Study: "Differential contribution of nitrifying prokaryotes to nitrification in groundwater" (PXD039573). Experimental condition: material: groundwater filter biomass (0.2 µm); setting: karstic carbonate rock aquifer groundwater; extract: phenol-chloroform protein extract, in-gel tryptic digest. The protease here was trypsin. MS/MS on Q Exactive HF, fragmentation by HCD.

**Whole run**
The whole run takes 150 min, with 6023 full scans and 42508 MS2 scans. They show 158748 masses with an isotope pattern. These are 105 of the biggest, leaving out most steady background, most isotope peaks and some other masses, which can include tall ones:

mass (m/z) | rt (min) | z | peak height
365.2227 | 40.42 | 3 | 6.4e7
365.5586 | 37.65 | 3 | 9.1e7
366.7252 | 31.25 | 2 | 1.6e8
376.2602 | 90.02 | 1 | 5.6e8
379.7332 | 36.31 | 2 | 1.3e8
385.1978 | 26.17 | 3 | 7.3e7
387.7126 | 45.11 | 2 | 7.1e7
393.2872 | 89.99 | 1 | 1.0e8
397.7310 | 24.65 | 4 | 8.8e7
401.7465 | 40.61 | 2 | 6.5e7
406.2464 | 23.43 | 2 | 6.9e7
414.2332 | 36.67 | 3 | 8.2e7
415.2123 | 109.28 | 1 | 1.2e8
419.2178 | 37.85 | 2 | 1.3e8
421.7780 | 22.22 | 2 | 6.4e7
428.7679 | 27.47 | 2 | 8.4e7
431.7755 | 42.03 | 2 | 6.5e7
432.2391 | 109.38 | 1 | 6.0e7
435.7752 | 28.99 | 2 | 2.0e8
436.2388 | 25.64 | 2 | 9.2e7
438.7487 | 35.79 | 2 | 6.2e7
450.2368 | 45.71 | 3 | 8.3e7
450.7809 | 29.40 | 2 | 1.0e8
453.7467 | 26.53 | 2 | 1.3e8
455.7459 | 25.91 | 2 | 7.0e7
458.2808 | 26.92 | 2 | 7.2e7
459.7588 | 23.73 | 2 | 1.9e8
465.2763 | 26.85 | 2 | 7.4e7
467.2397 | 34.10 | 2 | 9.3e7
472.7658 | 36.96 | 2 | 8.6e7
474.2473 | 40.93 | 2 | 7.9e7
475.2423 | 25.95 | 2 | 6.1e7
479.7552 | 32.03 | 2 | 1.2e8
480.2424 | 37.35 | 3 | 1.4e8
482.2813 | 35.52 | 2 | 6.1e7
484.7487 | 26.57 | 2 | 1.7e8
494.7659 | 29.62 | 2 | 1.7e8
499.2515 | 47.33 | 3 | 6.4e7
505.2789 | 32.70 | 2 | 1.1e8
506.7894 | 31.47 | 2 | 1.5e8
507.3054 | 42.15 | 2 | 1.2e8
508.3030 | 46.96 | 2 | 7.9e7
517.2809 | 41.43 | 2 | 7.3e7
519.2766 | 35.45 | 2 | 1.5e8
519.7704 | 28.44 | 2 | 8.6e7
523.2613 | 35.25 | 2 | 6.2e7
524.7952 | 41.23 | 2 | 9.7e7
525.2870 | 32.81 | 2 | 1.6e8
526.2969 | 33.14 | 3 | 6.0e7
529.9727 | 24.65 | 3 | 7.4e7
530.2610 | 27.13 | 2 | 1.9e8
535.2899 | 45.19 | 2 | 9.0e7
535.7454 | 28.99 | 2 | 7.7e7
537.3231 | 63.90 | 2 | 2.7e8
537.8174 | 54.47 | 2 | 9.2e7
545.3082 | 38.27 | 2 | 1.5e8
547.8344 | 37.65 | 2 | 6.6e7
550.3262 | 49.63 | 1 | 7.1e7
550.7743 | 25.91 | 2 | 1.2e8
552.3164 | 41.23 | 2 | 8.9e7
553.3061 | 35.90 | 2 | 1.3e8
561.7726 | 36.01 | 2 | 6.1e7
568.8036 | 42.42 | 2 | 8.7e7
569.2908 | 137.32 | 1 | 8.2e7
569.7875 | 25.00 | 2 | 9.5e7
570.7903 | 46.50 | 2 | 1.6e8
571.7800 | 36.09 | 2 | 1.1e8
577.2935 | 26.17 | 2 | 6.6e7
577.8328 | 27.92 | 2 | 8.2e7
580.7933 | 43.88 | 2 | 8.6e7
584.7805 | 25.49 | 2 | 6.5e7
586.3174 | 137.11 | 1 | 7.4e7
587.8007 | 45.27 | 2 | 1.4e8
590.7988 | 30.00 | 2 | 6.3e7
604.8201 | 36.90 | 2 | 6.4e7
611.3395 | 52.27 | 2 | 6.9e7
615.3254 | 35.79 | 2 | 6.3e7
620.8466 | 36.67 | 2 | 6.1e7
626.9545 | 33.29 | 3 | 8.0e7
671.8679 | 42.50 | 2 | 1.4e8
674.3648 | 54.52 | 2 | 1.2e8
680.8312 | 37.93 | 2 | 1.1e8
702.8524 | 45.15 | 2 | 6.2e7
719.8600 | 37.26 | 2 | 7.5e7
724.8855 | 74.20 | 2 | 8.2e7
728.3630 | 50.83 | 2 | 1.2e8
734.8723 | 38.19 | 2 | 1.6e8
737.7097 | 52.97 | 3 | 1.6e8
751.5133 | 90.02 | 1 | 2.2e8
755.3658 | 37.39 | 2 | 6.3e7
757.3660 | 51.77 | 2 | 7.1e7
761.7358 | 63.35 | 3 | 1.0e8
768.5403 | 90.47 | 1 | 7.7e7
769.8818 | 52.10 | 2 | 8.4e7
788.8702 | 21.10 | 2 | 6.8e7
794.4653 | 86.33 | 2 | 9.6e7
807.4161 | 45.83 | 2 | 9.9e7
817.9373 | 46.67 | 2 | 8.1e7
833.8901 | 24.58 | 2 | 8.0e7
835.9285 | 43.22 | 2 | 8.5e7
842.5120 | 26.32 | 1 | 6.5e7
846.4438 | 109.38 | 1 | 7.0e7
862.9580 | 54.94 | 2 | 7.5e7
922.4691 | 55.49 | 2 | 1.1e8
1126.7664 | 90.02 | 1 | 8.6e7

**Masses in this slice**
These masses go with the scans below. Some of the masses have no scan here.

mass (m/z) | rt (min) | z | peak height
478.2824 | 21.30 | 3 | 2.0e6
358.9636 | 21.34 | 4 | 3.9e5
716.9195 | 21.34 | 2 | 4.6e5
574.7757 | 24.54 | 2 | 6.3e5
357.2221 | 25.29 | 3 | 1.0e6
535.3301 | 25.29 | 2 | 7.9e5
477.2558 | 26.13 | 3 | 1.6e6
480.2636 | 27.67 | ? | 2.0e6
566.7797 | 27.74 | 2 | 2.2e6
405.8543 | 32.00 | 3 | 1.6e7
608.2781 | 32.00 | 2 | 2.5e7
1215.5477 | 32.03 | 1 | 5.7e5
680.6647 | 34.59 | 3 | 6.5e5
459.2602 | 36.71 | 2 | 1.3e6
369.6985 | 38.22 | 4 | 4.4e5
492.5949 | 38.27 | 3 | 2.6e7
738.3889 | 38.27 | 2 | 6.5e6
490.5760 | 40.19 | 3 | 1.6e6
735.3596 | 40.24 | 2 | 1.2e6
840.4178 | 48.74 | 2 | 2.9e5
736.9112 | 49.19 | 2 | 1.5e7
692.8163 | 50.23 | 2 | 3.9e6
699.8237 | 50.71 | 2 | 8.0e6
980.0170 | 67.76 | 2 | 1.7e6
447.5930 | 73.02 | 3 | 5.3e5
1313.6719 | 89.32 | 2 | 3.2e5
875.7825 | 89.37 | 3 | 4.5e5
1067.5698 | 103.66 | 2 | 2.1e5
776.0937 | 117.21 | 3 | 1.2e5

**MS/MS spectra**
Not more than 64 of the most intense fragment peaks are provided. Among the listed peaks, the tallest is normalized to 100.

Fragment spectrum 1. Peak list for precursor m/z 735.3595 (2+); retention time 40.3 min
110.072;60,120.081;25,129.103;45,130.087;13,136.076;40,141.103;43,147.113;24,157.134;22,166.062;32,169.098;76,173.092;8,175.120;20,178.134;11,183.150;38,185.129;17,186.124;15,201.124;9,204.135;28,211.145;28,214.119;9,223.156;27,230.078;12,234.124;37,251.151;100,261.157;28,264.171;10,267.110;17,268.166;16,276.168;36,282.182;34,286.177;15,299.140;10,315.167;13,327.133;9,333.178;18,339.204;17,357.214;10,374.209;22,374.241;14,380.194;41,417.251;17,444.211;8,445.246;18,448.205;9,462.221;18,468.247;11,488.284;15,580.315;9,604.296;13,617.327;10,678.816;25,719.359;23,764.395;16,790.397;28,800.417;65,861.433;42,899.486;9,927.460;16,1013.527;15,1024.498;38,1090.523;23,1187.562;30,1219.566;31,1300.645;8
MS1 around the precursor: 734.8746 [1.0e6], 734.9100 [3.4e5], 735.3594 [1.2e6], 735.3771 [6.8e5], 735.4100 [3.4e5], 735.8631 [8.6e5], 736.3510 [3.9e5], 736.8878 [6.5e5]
Peak identities:
  147.11 y1 +K
  204.14 y2 +G
  261.16 y3 +G
  374.24 y4 +L
  488.28 y5 +N
  617.33 y6 +E
  764.40 y7 +F
  927.46 y8 +Y
  1090.52 y9 +Y
  1219.57 y10 +E
  678.82 y11²⁺ +H
  251.15 b2 +LH
  380.19 b3 +E
  129.10 y1-H2O
  130.09 y1-NH3
  186.12 y2-H2O
  357.21 y4-NH3
  223.16 a2
  110.07 immonium H
  120.08 immonium F
  136.08 immonium Y
Candidate: LHEYYFENLGGK, 99%

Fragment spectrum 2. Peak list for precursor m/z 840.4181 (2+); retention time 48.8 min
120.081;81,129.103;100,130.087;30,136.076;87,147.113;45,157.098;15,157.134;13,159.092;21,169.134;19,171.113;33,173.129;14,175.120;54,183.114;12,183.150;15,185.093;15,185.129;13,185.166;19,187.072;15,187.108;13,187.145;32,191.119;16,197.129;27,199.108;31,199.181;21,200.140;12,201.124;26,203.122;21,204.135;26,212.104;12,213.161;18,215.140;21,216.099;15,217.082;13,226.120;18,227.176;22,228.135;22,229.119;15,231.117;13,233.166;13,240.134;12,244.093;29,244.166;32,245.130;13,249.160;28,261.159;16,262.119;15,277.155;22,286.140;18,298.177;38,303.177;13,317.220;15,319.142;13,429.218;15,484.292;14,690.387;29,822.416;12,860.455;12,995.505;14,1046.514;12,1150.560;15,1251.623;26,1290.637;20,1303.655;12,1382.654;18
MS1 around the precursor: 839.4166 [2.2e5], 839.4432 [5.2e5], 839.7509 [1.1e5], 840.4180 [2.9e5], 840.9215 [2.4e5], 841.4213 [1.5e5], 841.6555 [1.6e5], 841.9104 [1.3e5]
Peak identities: -
Candidate: unidentified

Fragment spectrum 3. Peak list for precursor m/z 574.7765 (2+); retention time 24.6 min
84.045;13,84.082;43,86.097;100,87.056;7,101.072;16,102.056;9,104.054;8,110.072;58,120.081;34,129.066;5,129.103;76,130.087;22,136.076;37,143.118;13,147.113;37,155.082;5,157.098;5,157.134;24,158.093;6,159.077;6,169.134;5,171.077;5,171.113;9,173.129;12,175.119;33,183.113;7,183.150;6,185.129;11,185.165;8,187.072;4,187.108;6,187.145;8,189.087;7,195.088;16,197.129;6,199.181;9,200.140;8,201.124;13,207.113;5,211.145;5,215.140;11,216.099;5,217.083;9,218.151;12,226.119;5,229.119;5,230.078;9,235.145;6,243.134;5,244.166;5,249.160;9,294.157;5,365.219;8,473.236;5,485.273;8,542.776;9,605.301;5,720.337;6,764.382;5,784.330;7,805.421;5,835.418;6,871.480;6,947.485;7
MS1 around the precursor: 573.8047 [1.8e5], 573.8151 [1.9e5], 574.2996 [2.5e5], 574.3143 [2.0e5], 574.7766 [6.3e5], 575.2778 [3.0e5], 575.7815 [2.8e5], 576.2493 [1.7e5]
Peak identities:
  147.11 y1 +K
  218.15 y2 +A
  365.22 y3 +F
  195.09 b2 +HG
  294.16 b3 +V
  784.33 b7
  129.10 y1-H2O
  130.09 y1-NH3
  200.14 y2-H2O
  201.12 y2-NH3
  947.49 y9-CH4SO
  720.34 b7-CH4SO
  542.78 p-CH4SO²⁺
  84.05 immonium E-H2O
  84.08 immonium K-NH3
  102.06 immonium E
  104.05 immonium M
  110.07 immonium H
  120.08 immonium F
Candidate: HGVM(ox)VEDFAK, 99%

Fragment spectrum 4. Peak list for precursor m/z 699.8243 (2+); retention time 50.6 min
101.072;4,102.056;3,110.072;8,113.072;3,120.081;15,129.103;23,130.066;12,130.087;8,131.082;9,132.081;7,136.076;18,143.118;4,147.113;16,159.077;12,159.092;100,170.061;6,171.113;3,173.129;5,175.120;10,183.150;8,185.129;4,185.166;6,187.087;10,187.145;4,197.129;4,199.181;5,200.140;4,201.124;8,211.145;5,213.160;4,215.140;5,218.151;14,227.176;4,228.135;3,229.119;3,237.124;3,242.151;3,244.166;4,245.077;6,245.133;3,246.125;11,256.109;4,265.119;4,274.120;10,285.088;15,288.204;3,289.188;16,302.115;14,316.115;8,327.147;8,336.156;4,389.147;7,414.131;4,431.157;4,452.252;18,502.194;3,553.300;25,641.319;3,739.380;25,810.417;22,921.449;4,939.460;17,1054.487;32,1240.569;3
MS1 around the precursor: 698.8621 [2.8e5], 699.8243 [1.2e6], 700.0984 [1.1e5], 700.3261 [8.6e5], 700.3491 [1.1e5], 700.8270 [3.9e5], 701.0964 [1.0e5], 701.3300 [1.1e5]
Peak identities: -
Candidate: no confident match

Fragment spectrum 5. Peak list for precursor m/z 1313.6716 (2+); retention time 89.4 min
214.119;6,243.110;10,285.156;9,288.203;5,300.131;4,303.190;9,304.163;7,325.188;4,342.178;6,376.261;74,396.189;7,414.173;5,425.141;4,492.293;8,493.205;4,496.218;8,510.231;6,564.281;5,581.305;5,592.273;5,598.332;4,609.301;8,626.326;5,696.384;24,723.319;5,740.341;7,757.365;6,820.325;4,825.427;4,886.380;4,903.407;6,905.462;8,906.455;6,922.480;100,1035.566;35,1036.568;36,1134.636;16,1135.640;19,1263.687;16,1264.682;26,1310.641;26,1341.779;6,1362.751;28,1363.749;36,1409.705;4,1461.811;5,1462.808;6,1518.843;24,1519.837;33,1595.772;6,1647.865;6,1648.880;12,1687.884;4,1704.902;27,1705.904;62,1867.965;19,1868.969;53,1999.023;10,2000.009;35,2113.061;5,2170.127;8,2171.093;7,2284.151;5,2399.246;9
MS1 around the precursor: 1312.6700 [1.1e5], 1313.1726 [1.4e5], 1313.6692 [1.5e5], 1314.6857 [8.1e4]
Peak identities:
  288.20 y2 +LR
  492.29 y4 +GF
  696.38 y6 +GF
  825.43 y7 +E
  922.48 y8 +P
  1035.57 y9 +L
  1134.64 y10 +V
  1263.69 y11 +E
  1362.75 y12 +V
  1461.81 y13 +V
  1518.84 y14 +G
  1647.87 y15 +E
  1704.90 y16 +G
  1867.97 y17 +Y
  1999.02 y18 +M
  214.12 b2 +VN
  342.18 b3 +Q
  626.33 b6 +NGL
  757.37 b7 +M
  905.46 y8-NH3
  1687.88 y16-NH3
  496.22 b5-NH3
  609.30 b6-NH3
  740.34 b7-NH3
  903.41 b8-NH3
  598.33 a6
  243.11 internal NQ
  285.16 internal NGL
  300.13 internal QNG
  414.17 internal NQNG
  1036.57 y9 13C
  1135.64 y10 13C
  1264.68 y11 13C
  1363.75 y12 13C
  1462.81 y13 13C
  1519.84 y14 13C
  1648.88 y15 13C
  1705.90 y16 13C
  1868.97 y17 13C
Candidate: VNQNGLMYGEGVVEVLPEGFGFLR as its M+2 isotope, 99%

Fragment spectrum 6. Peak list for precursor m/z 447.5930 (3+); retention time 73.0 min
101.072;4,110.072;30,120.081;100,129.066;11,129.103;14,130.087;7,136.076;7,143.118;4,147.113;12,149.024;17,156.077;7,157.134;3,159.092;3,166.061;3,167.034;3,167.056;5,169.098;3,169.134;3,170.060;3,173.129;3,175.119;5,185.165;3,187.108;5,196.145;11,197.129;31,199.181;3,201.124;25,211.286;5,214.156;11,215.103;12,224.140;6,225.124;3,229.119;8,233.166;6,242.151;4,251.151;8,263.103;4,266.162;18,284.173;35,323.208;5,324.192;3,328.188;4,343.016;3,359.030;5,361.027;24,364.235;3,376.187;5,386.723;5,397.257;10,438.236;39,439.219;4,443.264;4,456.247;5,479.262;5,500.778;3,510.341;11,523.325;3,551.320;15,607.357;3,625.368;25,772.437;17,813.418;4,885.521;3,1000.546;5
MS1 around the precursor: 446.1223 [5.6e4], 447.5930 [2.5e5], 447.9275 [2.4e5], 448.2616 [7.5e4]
Peak identities:
  147.11 y1 +K
  284.17 y2 +H
  397.26 y3 +I
  510.34 y4 +L
  625.37 y5 +D
  772.44 y6 +F
  386.72 y6²⁺
  885.52 y7 +L
  443.26 y7²⁺
  1000.55 y8 +D
  500.78 y8²⁺
  242.15 b2 +QI
  456.25 b4 +VD
  129.10 y1-H2O
  130.09 y1-NH3
  266.16 y2-H2O
  607.36 y5-H2O
  224.14 b2-H2O
  225.12 b2-NH3
  323.21 b3-H2O
  324.19 b3-NH3
  438.24 b4-H2O
  439.22 b4-NH3
  551.32 b5-H2O
  813.42 b7-H2O
  101.07 a1
  214.16 a2
  187.11 internal VD-CO
  201.12 internal DL-CO
  215.10 internal VD
  229.12 internal DL
  251.15 internal IH
  263.10 internal FD
  328.19 internal IVD
  364.24 internal LIH
  376.19 internal DLF
  479.26 internal DLIH
  110.07 immonium H
  120.08 immonium F
Candidate: QIVDLFDLIHK, 99%

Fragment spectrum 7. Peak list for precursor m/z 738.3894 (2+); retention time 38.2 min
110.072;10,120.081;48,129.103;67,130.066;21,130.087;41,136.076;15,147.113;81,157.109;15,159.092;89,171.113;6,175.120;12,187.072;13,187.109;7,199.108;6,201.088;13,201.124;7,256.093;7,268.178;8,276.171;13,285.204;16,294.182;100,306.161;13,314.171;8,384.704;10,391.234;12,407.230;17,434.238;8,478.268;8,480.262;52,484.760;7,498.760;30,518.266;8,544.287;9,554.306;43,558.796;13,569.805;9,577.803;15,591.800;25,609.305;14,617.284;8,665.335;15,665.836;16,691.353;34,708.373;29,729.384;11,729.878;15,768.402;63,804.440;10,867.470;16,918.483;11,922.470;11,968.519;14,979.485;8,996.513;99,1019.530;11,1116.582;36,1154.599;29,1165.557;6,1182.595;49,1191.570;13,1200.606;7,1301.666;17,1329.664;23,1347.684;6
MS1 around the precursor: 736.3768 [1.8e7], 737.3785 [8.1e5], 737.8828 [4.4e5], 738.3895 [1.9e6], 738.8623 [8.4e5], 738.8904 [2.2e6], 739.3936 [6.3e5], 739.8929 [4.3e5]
Peak identities:
  147.11 y1 +K
  294.18 y2 +F
  480.26 y3 +W
  609.31 y4 +E
  708.37 y5 +V
  922.47 y7 +VD
  1191.57 y10 +PGD
  285.20 b2 +RK
  554.31 b5 +PGD
  768.40 b7 +VD
  384.70 b7²⁺
  867.47 b8 +V
  434.24 b8²⁺
  996.51 b9 +E
  498.76 b9²⁺
  1182.60 b10 +W
  591.80 b10²⁺
  1329.66 b11 +F
  665.34 b11²⁺
  129.10 y1-H2O
  130.09 y1-NH3
  276.17 y2-H2O
  691.35 y5-NH3
  1301.67 y11-H2O
  268.18 b2-NH3
  979.49 b9-NH3
  1165.56 b10-NH3
  968.52 a9
  1154.60 a10
  729.38 p-H2O²⁺
  729.88 p-NH3²⁺
  314.17 internal VDV
  120.08 immonium F
  159.09 immonium W
  665.84 b11²⁺ 13C
Candidate: RKPGDVDVEWFK, 99%

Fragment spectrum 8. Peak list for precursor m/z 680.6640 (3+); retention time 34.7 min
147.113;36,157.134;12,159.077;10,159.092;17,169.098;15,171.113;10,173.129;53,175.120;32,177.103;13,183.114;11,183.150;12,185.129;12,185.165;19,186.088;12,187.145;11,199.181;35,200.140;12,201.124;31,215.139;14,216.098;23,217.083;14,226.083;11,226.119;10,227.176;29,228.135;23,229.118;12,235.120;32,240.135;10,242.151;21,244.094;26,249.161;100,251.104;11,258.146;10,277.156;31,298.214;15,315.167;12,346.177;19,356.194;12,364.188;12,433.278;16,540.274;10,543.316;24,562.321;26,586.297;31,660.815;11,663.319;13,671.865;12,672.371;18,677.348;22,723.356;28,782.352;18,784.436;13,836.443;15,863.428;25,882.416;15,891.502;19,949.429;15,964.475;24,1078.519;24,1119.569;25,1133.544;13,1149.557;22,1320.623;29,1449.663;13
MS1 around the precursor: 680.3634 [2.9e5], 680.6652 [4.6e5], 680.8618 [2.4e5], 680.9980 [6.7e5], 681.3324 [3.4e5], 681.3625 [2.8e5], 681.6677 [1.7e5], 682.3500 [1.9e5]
Peak identities:
  147.11 y1 +K
  433.28 y4 +GTK
  562.32 y5 +E
  677.35 y6 +D
  863.43 y7 +W
  964.48 y8 +T
  1078.52 y9 +N
  1149.56 y10 +A
  1320.62 y12 +GN
  660.82 y12²⁺
  1449.66 y13 +E
  782.35 y14²⁺ +N
  882.42 y16²⁺ +SI
  277.16 b2 +IY
  364.19 b3 +S
  346.18 b3-H2O
  249.16 a2
  315.17 internal SIN
  159.09 immonium W
Candidate: IYSINEGNANTWDEGTKK, 99%

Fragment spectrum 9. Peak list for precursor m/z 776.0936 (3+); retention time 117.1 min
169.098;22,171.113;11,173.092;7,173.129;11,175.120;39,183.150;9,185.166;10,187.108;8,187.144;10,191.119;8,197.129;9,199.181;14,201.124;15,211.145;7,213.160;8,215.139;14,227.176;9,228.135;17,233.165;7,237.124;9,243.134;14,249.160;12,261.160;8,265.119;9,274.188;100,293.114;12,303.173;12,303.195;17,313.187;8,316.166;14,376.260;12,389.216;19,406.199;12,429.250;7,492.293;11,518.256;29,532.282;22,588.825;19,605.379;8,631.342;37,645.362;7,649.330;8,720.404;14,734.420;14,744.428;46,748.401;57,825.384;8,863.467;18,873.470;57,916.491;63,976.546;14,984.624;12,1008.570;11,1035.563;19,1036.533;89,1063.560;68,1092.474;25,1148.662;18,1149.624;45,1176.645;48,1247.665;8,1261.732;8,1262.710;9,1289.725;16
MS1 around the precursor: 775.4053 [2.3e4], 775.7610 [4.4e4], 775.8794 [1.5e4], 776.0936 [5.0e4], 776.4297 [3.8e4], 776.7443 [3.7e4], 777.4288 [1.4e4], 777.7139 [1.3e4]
Peak identities:
  175.12 y1 +R
  274.19 y2 +V
  389.22 y3 +D
  518.26 y4 +E
  631.34 y5 +I
  744.43 y6 +L
  873.47 y7 +E
  1036.53 y8 +Y
  1149.62 y9 +L
  1262.71 y10 +L
  649.33 b5
  748.40 b6 +V
  916.49 b8 +PA
  1063.56 b9 +F
  532.28 b9²⁺
  1176.65 b10 +L
  588.83 b10²⁺
  1289.73 b11 +L
  645.36 b11²⁺
  316.17 b5-H2O²⁺
  720.40 a6
  1035.56 a9
  1261.73 a11
  169.10 internal PA
  173.13 internal LS-CO
  187.11 internal SV
  197.13 internal VP
  199.18 internal LL-CO
  201.12 internal LS
  215.14 internal EL-CO
  227.18 internal LL
  233.17 internal FL-CO
  243.13 internal EL
  261.16 internal FL
  265.12 internal YE-CO
  293.11 internal YE
  406.20 internal YEL
  429.25 internal PAFL
Candidate: RYELSVPAFLLYELIEDVR as its M+1 isotope, 99%

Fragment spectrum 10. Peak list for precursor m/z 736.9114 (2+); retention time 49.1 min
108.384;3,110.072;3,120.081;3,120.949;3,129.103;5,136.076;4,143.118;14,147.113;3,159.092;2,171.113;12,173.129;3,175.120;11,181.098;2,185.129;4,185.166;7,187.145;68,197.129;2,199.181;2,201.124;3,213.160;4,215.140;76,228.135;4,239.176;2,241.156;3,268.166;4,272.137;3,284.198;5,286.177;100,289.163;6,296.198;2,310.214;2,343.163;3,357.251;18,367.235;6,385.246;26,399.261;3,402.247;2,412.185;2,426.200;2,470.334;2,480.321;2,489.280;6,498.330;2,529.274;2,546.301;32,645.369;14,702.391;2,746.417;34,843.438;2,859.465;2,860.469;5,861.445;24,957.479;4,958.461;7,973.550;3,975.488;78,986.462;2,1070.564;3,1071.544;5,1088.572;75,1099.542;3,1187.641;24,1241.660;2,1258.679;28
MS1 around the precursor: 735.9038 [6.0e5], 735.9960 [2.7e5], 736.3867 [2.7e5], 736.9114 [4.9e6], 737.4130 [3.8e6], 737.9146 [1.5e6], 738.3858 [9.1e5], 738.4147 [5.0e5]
Peak identities: -
Candidate: unknown

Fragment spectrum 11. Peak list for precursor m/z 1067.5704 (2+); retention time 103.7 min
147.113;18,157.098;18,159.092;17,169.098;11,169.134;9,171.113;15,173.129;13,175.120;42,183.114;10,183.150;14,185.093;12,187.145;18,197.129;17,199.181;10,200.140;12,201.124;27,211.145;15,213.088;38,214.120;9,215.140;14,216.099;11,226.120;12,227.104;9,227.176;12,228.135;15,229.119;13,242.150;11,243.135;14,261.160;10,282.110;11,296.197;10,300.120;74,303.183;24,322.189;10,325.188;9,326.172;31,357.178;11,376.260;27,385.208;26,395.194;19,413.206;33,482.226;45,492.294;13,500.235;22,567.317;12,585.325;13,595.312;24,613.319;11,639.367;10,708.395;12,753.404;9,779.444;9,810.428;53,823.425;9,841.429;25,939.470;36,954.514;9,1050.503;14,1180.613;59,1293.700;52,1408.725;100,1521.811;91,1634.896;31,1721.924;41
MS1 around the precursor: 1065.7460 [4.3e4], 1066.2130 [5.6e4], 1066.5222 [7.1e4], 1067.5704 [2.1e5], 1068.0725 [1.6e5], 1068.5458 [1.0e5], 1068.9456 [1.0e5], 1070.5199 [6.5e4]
Peak identities:
  175.12 y1 +R
  322.19 y2 +F
  492.29 y4 +GL
  639.37 y5 +F
  753.40 y6 +N
  810.43 y7 +G
  939.47 y8 +E
  1180.61 y10 +IQ
  1293.70 y11 +L
  1408.73 y12 +D
  1521.81 y13 +L
  1634.90 y14 +I
  1721.92 y15 +S
  185.09 b2 +SP
  300.12 b3 +D
  413.21 b4 +L
  500.24 b5 +S
  613.32 b6 +I
  841.43 b8 +LD
  954.51 b9 +L
  1050.50 y9-NH3
  282.11 b3-H2O
  395.19 b4-H2O
  482.23 b5-H2O
  595.31 b6-H2O
  708.40 b7-H2O
  823.43 b8-H2O
  157.10 a2
  385.21 a4
  585.33 a6
  171.11 internal GL
  173.13 internal LS-CO
  183.11 internal LS-H2O
  199.18 internal IL-CO
  201.12 internal LS
  213.09 internal PD
  227.18 internal IL
  229.12 internal DL
  242.15 internal IQ
  261.16 internal LF
  326.17 internal PDL
Candidate: SPDLSILDLIQEGNFGLFR, 99%

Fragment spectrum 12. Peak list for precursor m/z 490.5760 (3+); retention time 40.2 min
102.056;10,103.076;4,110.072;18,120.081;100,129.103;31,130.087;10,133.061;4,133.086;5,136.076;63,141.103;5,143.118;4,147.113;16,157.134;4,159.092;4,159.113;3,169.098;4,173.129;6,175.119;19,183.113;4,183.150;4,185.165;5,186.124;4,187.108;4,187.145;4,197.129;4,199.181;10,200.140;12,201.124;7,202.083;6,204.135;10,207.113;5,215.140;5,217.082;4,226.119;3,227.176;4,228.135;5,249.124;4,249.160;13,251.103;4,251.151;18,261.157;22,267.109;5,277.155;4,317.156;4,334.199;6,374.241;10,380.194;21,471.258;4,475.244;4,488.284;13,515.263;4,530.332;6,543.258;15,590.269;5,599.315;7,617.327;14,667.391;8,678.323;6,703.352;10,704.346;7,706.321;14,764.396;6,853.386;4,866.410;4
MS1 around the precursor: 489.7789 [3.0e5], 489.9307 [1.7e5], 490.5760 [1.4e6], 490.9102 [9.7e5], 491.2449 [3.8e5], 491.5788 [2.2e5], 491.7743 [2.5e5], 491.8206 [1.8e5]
The same neutral mass as scan 1, at another charge and at about the same time. The peaks in common include that scan's b3, y1, y2, y3, y4, y5, y6 and y7.
Peak identities:
  147.11 y1 +K
  204.14 y2 +G
  261.16 y3 +G
  374.24 y4 +L
  488.28 y5 +N
  617.33 y6 +E
  764.40 y7 +F
  251.15 b2 +LH
  380.19 b3 +E
  543.26 b4 +Y
  706.32 b5 +Y
  853.39 b6 +F
  129.10 y1-H2O
  130.09 y1-NH3
  186.12 y2-H2O
  187.11 y2-NH3
  471.26 y5-NH3
  599.32 y6-H2O
  515.26 a4
  678.32 a5
  200.14 internal NL-CO
  228.14 internal NL
  267.11 internal HE
  102.06 immonium E
  110.07 immonium H
  120.08 immonium F
  136.08 immonium Y
Candidate: LHEYYFENLGGK, 99%

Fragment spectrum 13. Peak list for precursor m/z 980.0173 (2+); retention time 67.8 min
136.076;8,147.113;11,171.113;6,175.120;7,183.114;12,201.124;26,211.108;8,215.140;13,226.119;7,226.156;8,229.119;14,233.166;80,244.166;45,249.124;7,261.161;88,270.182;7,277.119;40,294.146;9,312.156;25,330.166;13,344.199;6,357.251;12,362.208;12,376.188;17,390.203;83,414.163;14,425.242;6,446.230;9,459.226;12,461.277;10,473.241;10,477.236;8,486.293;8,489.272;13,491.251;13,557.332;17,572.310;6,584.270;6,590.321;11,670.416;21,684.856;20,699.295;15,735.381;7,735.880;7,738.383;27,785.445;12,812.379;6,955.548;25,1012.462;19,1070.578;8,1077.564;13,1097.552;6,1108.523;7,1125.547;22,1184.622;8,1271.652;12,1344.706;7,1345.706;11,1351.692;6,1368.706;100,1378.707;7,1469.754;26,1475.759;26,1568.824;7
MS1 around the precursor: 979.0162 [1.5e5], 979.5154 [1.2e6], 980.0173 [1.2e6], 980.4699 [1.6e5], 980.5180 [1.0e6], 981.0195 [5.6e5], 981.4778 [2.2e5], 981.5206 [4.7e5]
Peak identities:
  147.11 y1 +K
  244.17 y2 +P
  357.25 y3 +L
  486.29 y4 +E
  557.33 y5 +A
  670.42 y6 +L
  785.45 y7 +D
  955.55 y9 +GL
  1070.58 y10 +N(deam)
  1184.62 y11 +N
  1271.65 y12 +S
  1368.71 y13 +P
  684.86 y13²⁺
  1469.75 y14 +T
  735.38 y14²⁺
  1568.82 y15 +V
  261.16 b2 +LF
  390.20 b3 +E
  489.27 b4 +V
  590.32 b5 +T
  226.16 y2-H2O
  572.31 b5-H2O
  233.17 a2
  362.21 a3
  461.28 a4
  171.11 internal GL
  183.11 internal VT-H2O
  201.12 internal VT
  211.11 internal EV-H2O
  229.12 internal EV
  249.12 internal FE-CO
  277.12 internal FE
  312.16 internal EVT-H2O
  330.17 internal EVT
  376.19 internal FEV
  414.16 internal PSNN(deam)
  477.24 internal FEVT
  584.27 internal PSNN(deam)GL
  735.88 y14²⁺ 13C
Candidate: LFEVTPSNN(deam)GLDLAELPK as its M+1 isotope, 90%

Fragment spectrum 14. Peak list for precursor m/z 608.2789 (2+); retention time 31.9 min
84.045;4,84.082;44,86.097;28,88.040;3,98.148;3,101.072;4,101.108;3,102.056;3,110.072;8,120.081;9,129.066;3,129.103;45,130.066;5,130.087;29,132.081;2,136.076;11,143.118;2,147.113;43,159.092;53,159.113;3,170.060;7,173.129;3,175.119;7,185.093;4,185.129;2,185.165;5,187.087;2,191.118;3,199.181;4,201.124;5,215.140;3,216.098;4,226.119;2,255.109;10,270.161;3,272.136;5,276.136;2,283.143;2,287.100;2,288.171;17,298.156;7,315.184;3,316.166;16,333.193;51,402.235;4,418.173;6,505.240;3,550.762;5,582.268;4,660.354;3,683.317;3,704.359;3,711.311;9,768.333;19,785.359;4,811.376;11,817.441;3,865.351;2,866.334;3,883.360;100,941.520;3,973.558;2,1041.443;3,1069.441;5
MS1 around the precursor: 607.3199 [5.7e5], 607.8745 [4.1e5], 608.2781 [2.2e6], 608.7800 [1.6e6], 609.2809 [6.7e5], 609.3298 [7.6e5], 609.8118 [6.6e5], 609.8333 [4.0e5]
Peak identities:
  147.11 y1 +K
  333.19 y2 +W
  505.24 y4 +GD
  550.76 y8²⁺
  272.14 b2 +DR
  582.27 b4 +YF
  711.31 b5 +E
  768.33 b6 +G
  883.36 b7 +D
  1069.44 b8 +W
  129.10 y1-H2O
  130.09 y1-NH3
  315.18 y2-H2O
  316.17 y2-NH3
  255.11 b2-NH3
  418.17 b3-NH3
  865.35 b7-H2O
  866.33 b7-NH3
  88.04 a1
  683.32 a5
  1041.44 a8
  84.05 immonium E-H2O
  84.08 immonium K-NH3
  101.11 immonium K
  102.06 immonium E
  120.08 immonium F
  136.08 immonium Y
  159.09 immonium W
Candidate: DRYFEGDWK, 99%

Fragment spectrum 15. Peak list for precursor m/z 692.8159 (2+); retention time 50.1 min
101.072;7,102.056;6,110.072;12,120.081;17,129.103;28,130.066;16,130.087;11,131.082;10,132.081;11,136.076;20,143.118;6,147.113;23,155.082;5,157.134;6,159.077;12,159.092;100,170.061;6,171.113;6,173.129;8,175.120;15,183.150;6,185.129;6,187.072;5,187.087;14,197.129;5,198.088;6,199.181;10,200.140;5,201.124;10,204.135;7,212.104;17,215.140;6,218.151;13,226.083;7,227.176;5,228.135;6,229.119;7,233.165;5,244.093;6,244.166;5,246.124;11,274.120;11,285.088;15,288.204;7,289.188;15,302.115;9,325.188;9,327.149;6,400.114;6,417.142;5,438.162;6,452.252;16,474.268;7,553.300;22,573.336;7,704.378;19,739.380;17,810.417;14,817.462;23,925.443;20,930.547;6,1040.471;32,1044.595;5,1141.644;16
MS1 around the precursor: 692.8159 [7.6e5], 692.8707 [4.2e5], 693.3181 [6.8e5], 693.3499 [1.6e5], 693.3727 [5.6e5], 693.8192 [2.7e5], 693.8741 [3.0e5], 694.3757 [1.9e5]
Peak identities:
  147.11 y1 +K
  218.15 y2 +A
  289.19 y3 +A
  452.25 y4 +Y
  553.30 y5 +T
  739.38 y6 +W
  810.42 y7 +A
  925.44 y8 +D
  1040.47 y9 +D
  159.08 b2 +AS
  129.10 y1-H2O
  130.09 y1-NH3
  200.14 y2-H2O
  201.12 y2-NH3
  327.15 b3-H2O
  131.08 a2
  187.07 internal DA
  246.12 internal SW-CO
  274.12 internal SW
  302.12 internal WD
  417.14 internal WDD
  136.08 immonium Y
  159.09 immonium W
Candidate: ASWDDAWTYAAK, 99%

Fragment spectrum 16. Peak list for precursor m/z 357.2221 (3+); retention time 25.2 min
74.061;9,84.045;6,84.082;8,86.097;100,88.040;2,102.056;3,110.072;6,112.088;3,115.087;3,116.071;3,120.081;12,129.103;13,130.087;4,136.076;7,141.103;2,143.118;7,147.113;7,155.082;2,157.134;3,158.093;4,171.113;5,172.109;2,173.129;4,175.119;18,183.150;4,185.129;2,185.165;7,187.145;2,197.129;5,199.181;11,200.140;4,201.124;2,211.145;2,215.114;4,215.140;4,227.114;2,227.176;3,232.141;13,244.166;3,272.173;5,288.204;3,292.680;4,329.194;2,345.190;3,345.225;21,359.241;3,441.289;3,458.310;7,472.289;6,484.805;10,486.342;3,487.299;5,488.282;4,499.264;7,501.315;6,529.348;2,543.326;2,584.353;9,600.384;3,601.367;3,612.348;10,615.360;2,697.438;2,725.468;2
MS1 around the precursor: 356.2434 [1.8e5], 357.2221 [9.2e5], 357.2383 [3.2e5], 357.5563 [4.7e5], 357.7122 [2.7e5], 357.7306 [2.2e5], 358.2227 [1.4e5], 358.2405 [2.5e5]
Peak identities:
  175.12 y1 +R
  232.14 y2 +G
  345.23 y3 +I
  458.31 y4 +L
  725.47 y7 +PGL
  441.29 y8²⁺ +R
  484.81 y9²⁺ +S
  345.19 b3 +TSR
  499.26 b5 +PG
  612.35 b6 +L
  158.09 y1-NH3
  215.11 y2-NH3
  74.06 a1
  584.35 a6
  143.12 internal GL-CO
  155.08 internal PG
  171.11 internal GL
  199.18 internal LL-CO
  227.18 internal LL
  86.10 immonium L/I
  112.09 immonium R-NH3
Candidate: TSRPGLLIGR, 99%

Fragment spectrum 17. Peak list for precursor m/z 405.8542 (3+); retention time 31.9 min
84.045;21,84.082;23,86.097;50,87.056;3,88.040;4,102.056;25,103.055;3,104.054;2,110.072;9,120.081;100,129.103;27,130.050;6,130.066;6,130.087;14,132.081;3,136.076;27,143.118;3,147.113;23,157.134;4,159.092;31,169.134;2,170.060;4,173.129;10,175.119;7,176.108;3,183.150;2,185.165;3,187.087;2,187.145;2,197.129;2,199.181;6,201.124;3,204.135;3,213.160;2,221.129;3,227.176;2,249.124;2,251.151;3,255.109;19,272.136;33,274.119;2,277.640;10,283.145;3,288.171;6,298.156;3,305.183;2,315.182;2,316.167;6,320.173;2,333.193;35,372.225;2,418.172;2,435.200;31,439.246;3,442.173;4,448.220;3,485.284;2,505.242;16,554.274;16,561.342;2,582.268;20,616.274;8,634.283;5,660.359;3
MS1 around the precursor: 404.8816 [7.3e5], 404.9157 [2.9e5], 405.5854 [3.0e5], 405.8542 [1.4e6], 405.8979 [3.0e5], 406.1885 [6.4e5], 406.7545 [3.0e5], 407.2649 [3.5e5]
The same neutral mass as scan 14, at another charge and at about the same time. Recurring here: that scan's b2, b4, y1, y2 and y4.
Peak identities:
  147.11 y1 +K
  333.19 y2 +W
  448.22 y3 +D
  505.24 y4 +G
  634.28 y5 +E
  272.14 b2 +DR
  435.20 b3 +Y
  582.27 b4 +F
  129.10 y1-H2O
  130.09 y1-NH3
  315.18 y2-H2O
  316.17 y2-NH3
  616.27 y5-H2O
  255.11 b2-NH3
  418.17 b3-NH3
  88.04 a1
  554.27 a4
  320.17 internal RY
  84.05 immonium E-H2O
  84.08 immonium K-NH3
  102.06 immonium E
  120.08 immonium F
  136.08 immonium Y
  159.09 immonium W
Candidate: DRYFEGDWK, 99%

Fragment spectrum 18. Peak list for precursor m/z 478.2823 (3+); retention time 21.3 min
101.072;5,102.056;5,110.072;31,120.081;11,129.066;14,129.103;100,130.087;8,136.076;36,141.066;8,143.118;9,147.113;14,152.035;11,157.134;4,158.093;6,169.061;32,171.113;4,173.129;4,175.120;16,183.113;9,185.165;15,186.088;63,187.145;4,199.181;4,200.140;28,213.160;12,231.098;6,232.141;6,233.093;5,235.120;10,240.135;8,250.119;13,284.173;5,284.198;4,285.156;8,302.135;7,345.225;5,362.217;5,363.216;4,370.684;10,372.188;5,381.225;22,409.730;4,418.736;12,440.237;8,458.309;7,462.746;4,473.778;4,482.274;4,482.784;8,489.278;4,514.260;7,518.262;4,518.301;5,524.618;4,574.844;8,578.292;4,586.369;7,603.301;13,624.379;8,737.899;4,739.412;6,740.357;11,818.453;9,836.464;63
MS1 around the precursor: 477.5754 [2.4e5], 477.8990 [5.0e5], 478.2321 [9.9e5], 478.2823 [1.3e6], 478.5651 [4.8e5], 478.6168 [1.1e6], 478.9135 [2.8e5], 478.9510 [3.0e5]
Peak identities:
  147.11 y1 +K
  284.17 y2 +H
  381.23 y3 +P
  482.27 y4 +T
  739.41 y7 +GSI
  836.46 y8 +P
  418.74 y8²⁺
  482.78 y9²⁺ +K
  518.30 y10²⁺ +A
  574.84 y11²⁺ +L
  624.38 y12²⁺ +V
  186.09 b2 +GQ
  285.16 b3 +V
  129.10 y1-H2O
  130.09 y1-NH3
  363.22 y3-H2O
  818.45 y8-H2O
  409.73 y8-H2O²⁺
  473.78 y9-H2O²⁺
  169.06 b2-NH3
  158.09 a2
  185.17 internal VL-CO
  200.14 internal AK
  213.16 internal VL
  235.12 internal PH
  284.20 internal VLA
  101.07 immonium Q
  110.07 immonium H
Candidate: GQVLAKPGSITPHK, 99%

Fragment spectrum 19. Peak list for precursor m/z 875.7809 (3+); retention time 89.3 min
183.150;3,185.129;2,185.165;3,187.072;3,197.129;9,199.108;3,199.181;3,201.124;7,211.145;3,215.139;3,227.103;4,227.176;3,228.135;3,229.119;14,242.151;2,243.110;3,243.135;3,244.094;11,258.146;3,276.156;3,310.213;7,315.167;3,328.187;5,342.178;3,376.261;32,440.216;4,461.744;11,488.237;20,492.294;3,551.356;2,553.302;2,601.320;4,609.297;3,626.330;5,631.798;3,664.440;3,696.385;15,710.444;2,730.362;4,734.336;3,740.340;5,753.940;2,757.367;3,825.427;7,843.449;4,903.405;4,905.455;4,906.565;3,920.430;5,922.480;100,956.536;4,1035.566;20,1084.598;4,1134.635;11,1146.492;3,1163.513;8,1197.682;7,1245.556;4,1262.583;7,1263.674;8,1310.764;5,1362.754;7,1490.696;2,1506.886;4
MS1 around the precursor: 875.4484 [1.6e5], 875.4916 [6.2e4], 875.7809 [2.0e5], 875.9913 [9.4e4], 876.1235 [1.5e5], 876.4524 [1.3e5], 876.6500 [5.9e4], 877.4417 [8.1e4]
Peak identities:
  492.29 y4
  696.39 y6 +GF
  825.43 y7 +E
  922.48 y8 +P
  461.74 y8²⁺
  1035.57 y9 +L
  1134.64 y10 +V
  1263.67 y11 +E
  1362.75 y12 +V
  342.18 b3 +VNQ
  626.33 b6 +NGL
  757.37 b7 +M
  920.43 b8 +Y
  1163.51 b11 +GEG
  1262.58 b12 +V
  1490.70 b14 +VE
  905.46 y8-NH3
  609.30 b6-NH3
  740.34 b7-NH3
  903.41 b8-NH3
  1146.49 b11-NH3
  1245.56 b12-NH3
  183.15 internal LP-CO
  187.07 internal GE
  199.11 internal PE-CO
  201.12 internal VE-CO
  211.15 internal LP
  227.10 internal PE
  229.12 internal VE
  243.11 internal NQ
  244.09 internal GEG
  310.21 internal VLP
  328.19 internal VVE
Candidate: VNQNGLMYGEGVVEVLPEGFGFLR as its M+1 isotope, 99%

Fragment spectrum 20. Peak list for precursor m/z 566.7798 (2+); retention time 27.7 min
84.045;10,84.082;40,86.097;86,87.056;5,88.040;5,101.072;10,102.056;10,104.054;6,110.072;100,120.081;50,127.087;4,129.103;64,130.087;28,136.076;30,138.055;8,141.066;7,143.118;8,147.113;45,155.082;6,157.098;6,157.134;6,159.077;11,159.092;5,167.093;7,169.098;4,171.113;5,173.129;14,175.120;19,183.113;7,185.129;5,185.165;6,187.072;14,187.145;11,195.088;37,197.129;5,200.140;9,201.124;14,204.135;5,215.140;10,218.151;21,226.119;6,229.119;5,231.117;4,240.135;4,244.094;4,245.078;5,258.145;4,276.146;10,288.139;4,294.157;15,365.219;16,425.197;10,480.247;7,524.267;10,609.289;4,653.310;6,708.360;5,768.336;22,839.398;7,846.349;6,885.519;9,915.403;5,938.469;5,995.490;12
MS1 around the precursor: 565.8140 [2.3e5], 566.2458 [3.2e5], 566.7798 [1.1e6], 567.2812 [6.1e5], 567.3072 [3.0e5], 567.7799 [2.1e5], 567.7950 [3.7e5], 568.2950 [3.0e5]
Against scan 3, this peptide measures about 15.99 Da lighter. The peaks in common include that scan's b2, b3, y1, y2 and y3. Moved by the same mass: scan 3's b7 to 768.34.
Peak identities:
  147.11 y1 +K
  218.15 y2 +A
  365.22 y3 +F
  480.25 y4 +D
  609.29 y5 +E
  708.36 y6 +V
  839.40 y7 +M
  938.47 y8 +V
  995.49 y9 +G
  195.09 b2 +HG
  294.16 b3 +V
  425.20 b4 +M
  524.27 b5 +V
  653.31 b6 +E
  768.34 b7 +D
  915.40 b8 +F
  129.10 y1-H2O
  130.09 y1-NH3
  200.14 y2-H2O
  201.12 y2-NH3
  276.15 b3-H2O
  167.09 a2
  157.10 internal GV
  229.12 internal VE
  231.12 internal VM
  245.08 internal ED
  288.14 internal GVM
  84.05 immonium E-H2O
  84.08 immonium K-NH3
  88.04 immonium D
  102.06 immonium E
  104.05 immonium M
  110.07 immonium H
  120.08 immonium F
Candidate: HGVMVEDFAK, 99%

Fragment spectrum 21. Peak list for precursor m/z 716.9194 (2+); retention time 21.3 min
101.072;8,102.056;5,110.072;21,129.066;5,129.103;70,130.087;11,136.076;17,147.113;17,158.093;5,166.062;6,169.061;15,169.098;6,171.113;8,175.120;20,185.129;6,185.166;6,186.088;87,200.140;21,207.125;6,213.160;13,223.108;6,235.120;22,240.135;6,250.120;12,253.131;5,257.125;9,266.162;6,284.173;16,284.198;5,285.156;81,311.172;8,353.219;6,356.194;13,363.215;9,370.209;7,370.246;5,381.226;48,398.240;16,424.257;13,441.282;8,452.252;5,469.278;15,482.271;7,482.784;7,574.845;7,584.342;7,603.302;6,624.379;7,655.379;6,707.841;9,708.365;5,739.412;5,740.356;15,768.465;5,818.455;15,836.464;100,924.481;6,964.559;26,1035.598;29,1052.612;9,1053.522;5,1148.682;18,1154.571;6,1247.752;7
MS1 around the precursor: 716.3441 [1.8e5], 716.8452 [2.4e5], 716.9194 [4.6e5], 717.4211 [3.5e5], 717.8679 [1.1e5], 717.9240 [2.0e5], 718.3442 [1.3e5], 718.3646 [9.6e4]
The same neutral mass as scan 18, in a different charge state and at about the same time. Recurring here: that scan's y2, y3, y4, y7, y8, y9²⁺, y11²⁺ and y12²⁺.
Peak identities:
  147.11 y1 +K
  284.17 y2 +H
  381.23 y3 +P
  482.27 y4 +T
  739.41 y7 +GSI
  370.21 y7²⁺
  836.46 y8 +P
  964.56 y9 +K
  482.78 y9²⁺
  1035.60 y10 +A
  1148.68 y11 +L
  574.85 y11²⁺
  1247.75 y12 +V
  624.38 y12²⁺
  186.09 b2 +GQ
  285.16 b3 +V
  398.24 b4 +L
  469.28 b5 +A
  1052.61 b11
  129.10 y1-H2O
  130.09 y1-NH3
  266.16 y2-H2O
  363.22 y3-H2O
  818.46 y8-H2O
  169.06 b2-NH3
  452.25 b5-NH3
  158.09 a2
  370.25 a4
  441.28 a5
  185.13 internal LA
  185.17 internal VL-CO
  200.14 internal AK
  207.13 internal PH-CO
  213.16 internal VL
  235.12 internal PH
  284.20 internal VLA
  101.07 immonium Q
  110.07 immonium H
Candidate: GQVLAKPGSITPHK, 99%

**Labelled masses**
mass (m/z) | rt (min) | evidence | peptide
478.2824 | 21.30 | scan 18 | GQVLAKPGSITPHK
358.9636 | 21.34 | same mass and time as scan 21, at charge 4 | GQVLAKPGSITPHK
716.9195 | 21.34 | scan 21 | GQVLAKPGSITPHK
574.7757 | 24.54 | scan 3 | HGVM(ox)VEDFAK
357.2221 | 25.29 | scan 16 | TSRPGLLIGR
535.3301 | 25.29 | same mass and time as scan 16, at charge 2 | TSRPGLLIGR
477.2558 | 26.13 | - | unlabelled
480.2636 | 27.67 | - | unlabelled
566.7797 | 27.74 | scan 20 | HGVMVEDFAK
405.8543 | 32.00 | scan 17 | DRYFEGDWK
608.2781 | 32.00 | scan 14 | DRYFEGDWK
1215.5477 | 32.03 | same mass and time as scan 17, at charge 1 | DRYFEGDWK
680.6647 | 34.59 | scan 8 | IYSINEGNANTWDEGTKK
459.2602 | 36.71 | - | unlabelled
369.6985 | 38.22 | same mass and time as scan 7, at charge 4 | RKPGDVDVEWFK
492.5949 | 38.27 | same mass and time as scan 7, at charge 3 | RKPGDVDVEWFK
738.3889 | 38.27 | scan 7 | RKPGDVDVEWFK
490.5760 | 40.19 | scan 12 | LHEYYFENLGGK
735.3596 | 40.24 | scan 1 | LHEYYFENLGGK
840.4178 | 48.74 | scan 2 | unlabelled
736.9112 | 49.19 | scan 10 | unlabelled
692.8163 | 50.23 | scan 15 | ASWDDAWTYAAK
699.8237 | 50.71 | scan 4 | unlabelled
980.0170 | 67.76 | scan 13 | LFEVTPSNN(deam)GLDLAELPK as its M+1 isotope
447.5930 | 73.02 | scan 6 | QIVDLFDLIHK
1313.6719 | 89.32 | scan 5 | VNQNGLMYGEGVVEVLPEGFGFLR as its M+2 isotope
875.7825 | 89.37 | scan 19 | VNQNGLMYGEGVVEVLPEGFGFLR as its M+1 isotope
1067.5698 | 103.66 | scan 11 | SPDLSILDLIQEGNFGLFR
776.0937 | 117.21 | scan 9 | RYELSVPAFLLYELIEDVR as its M+1 isotope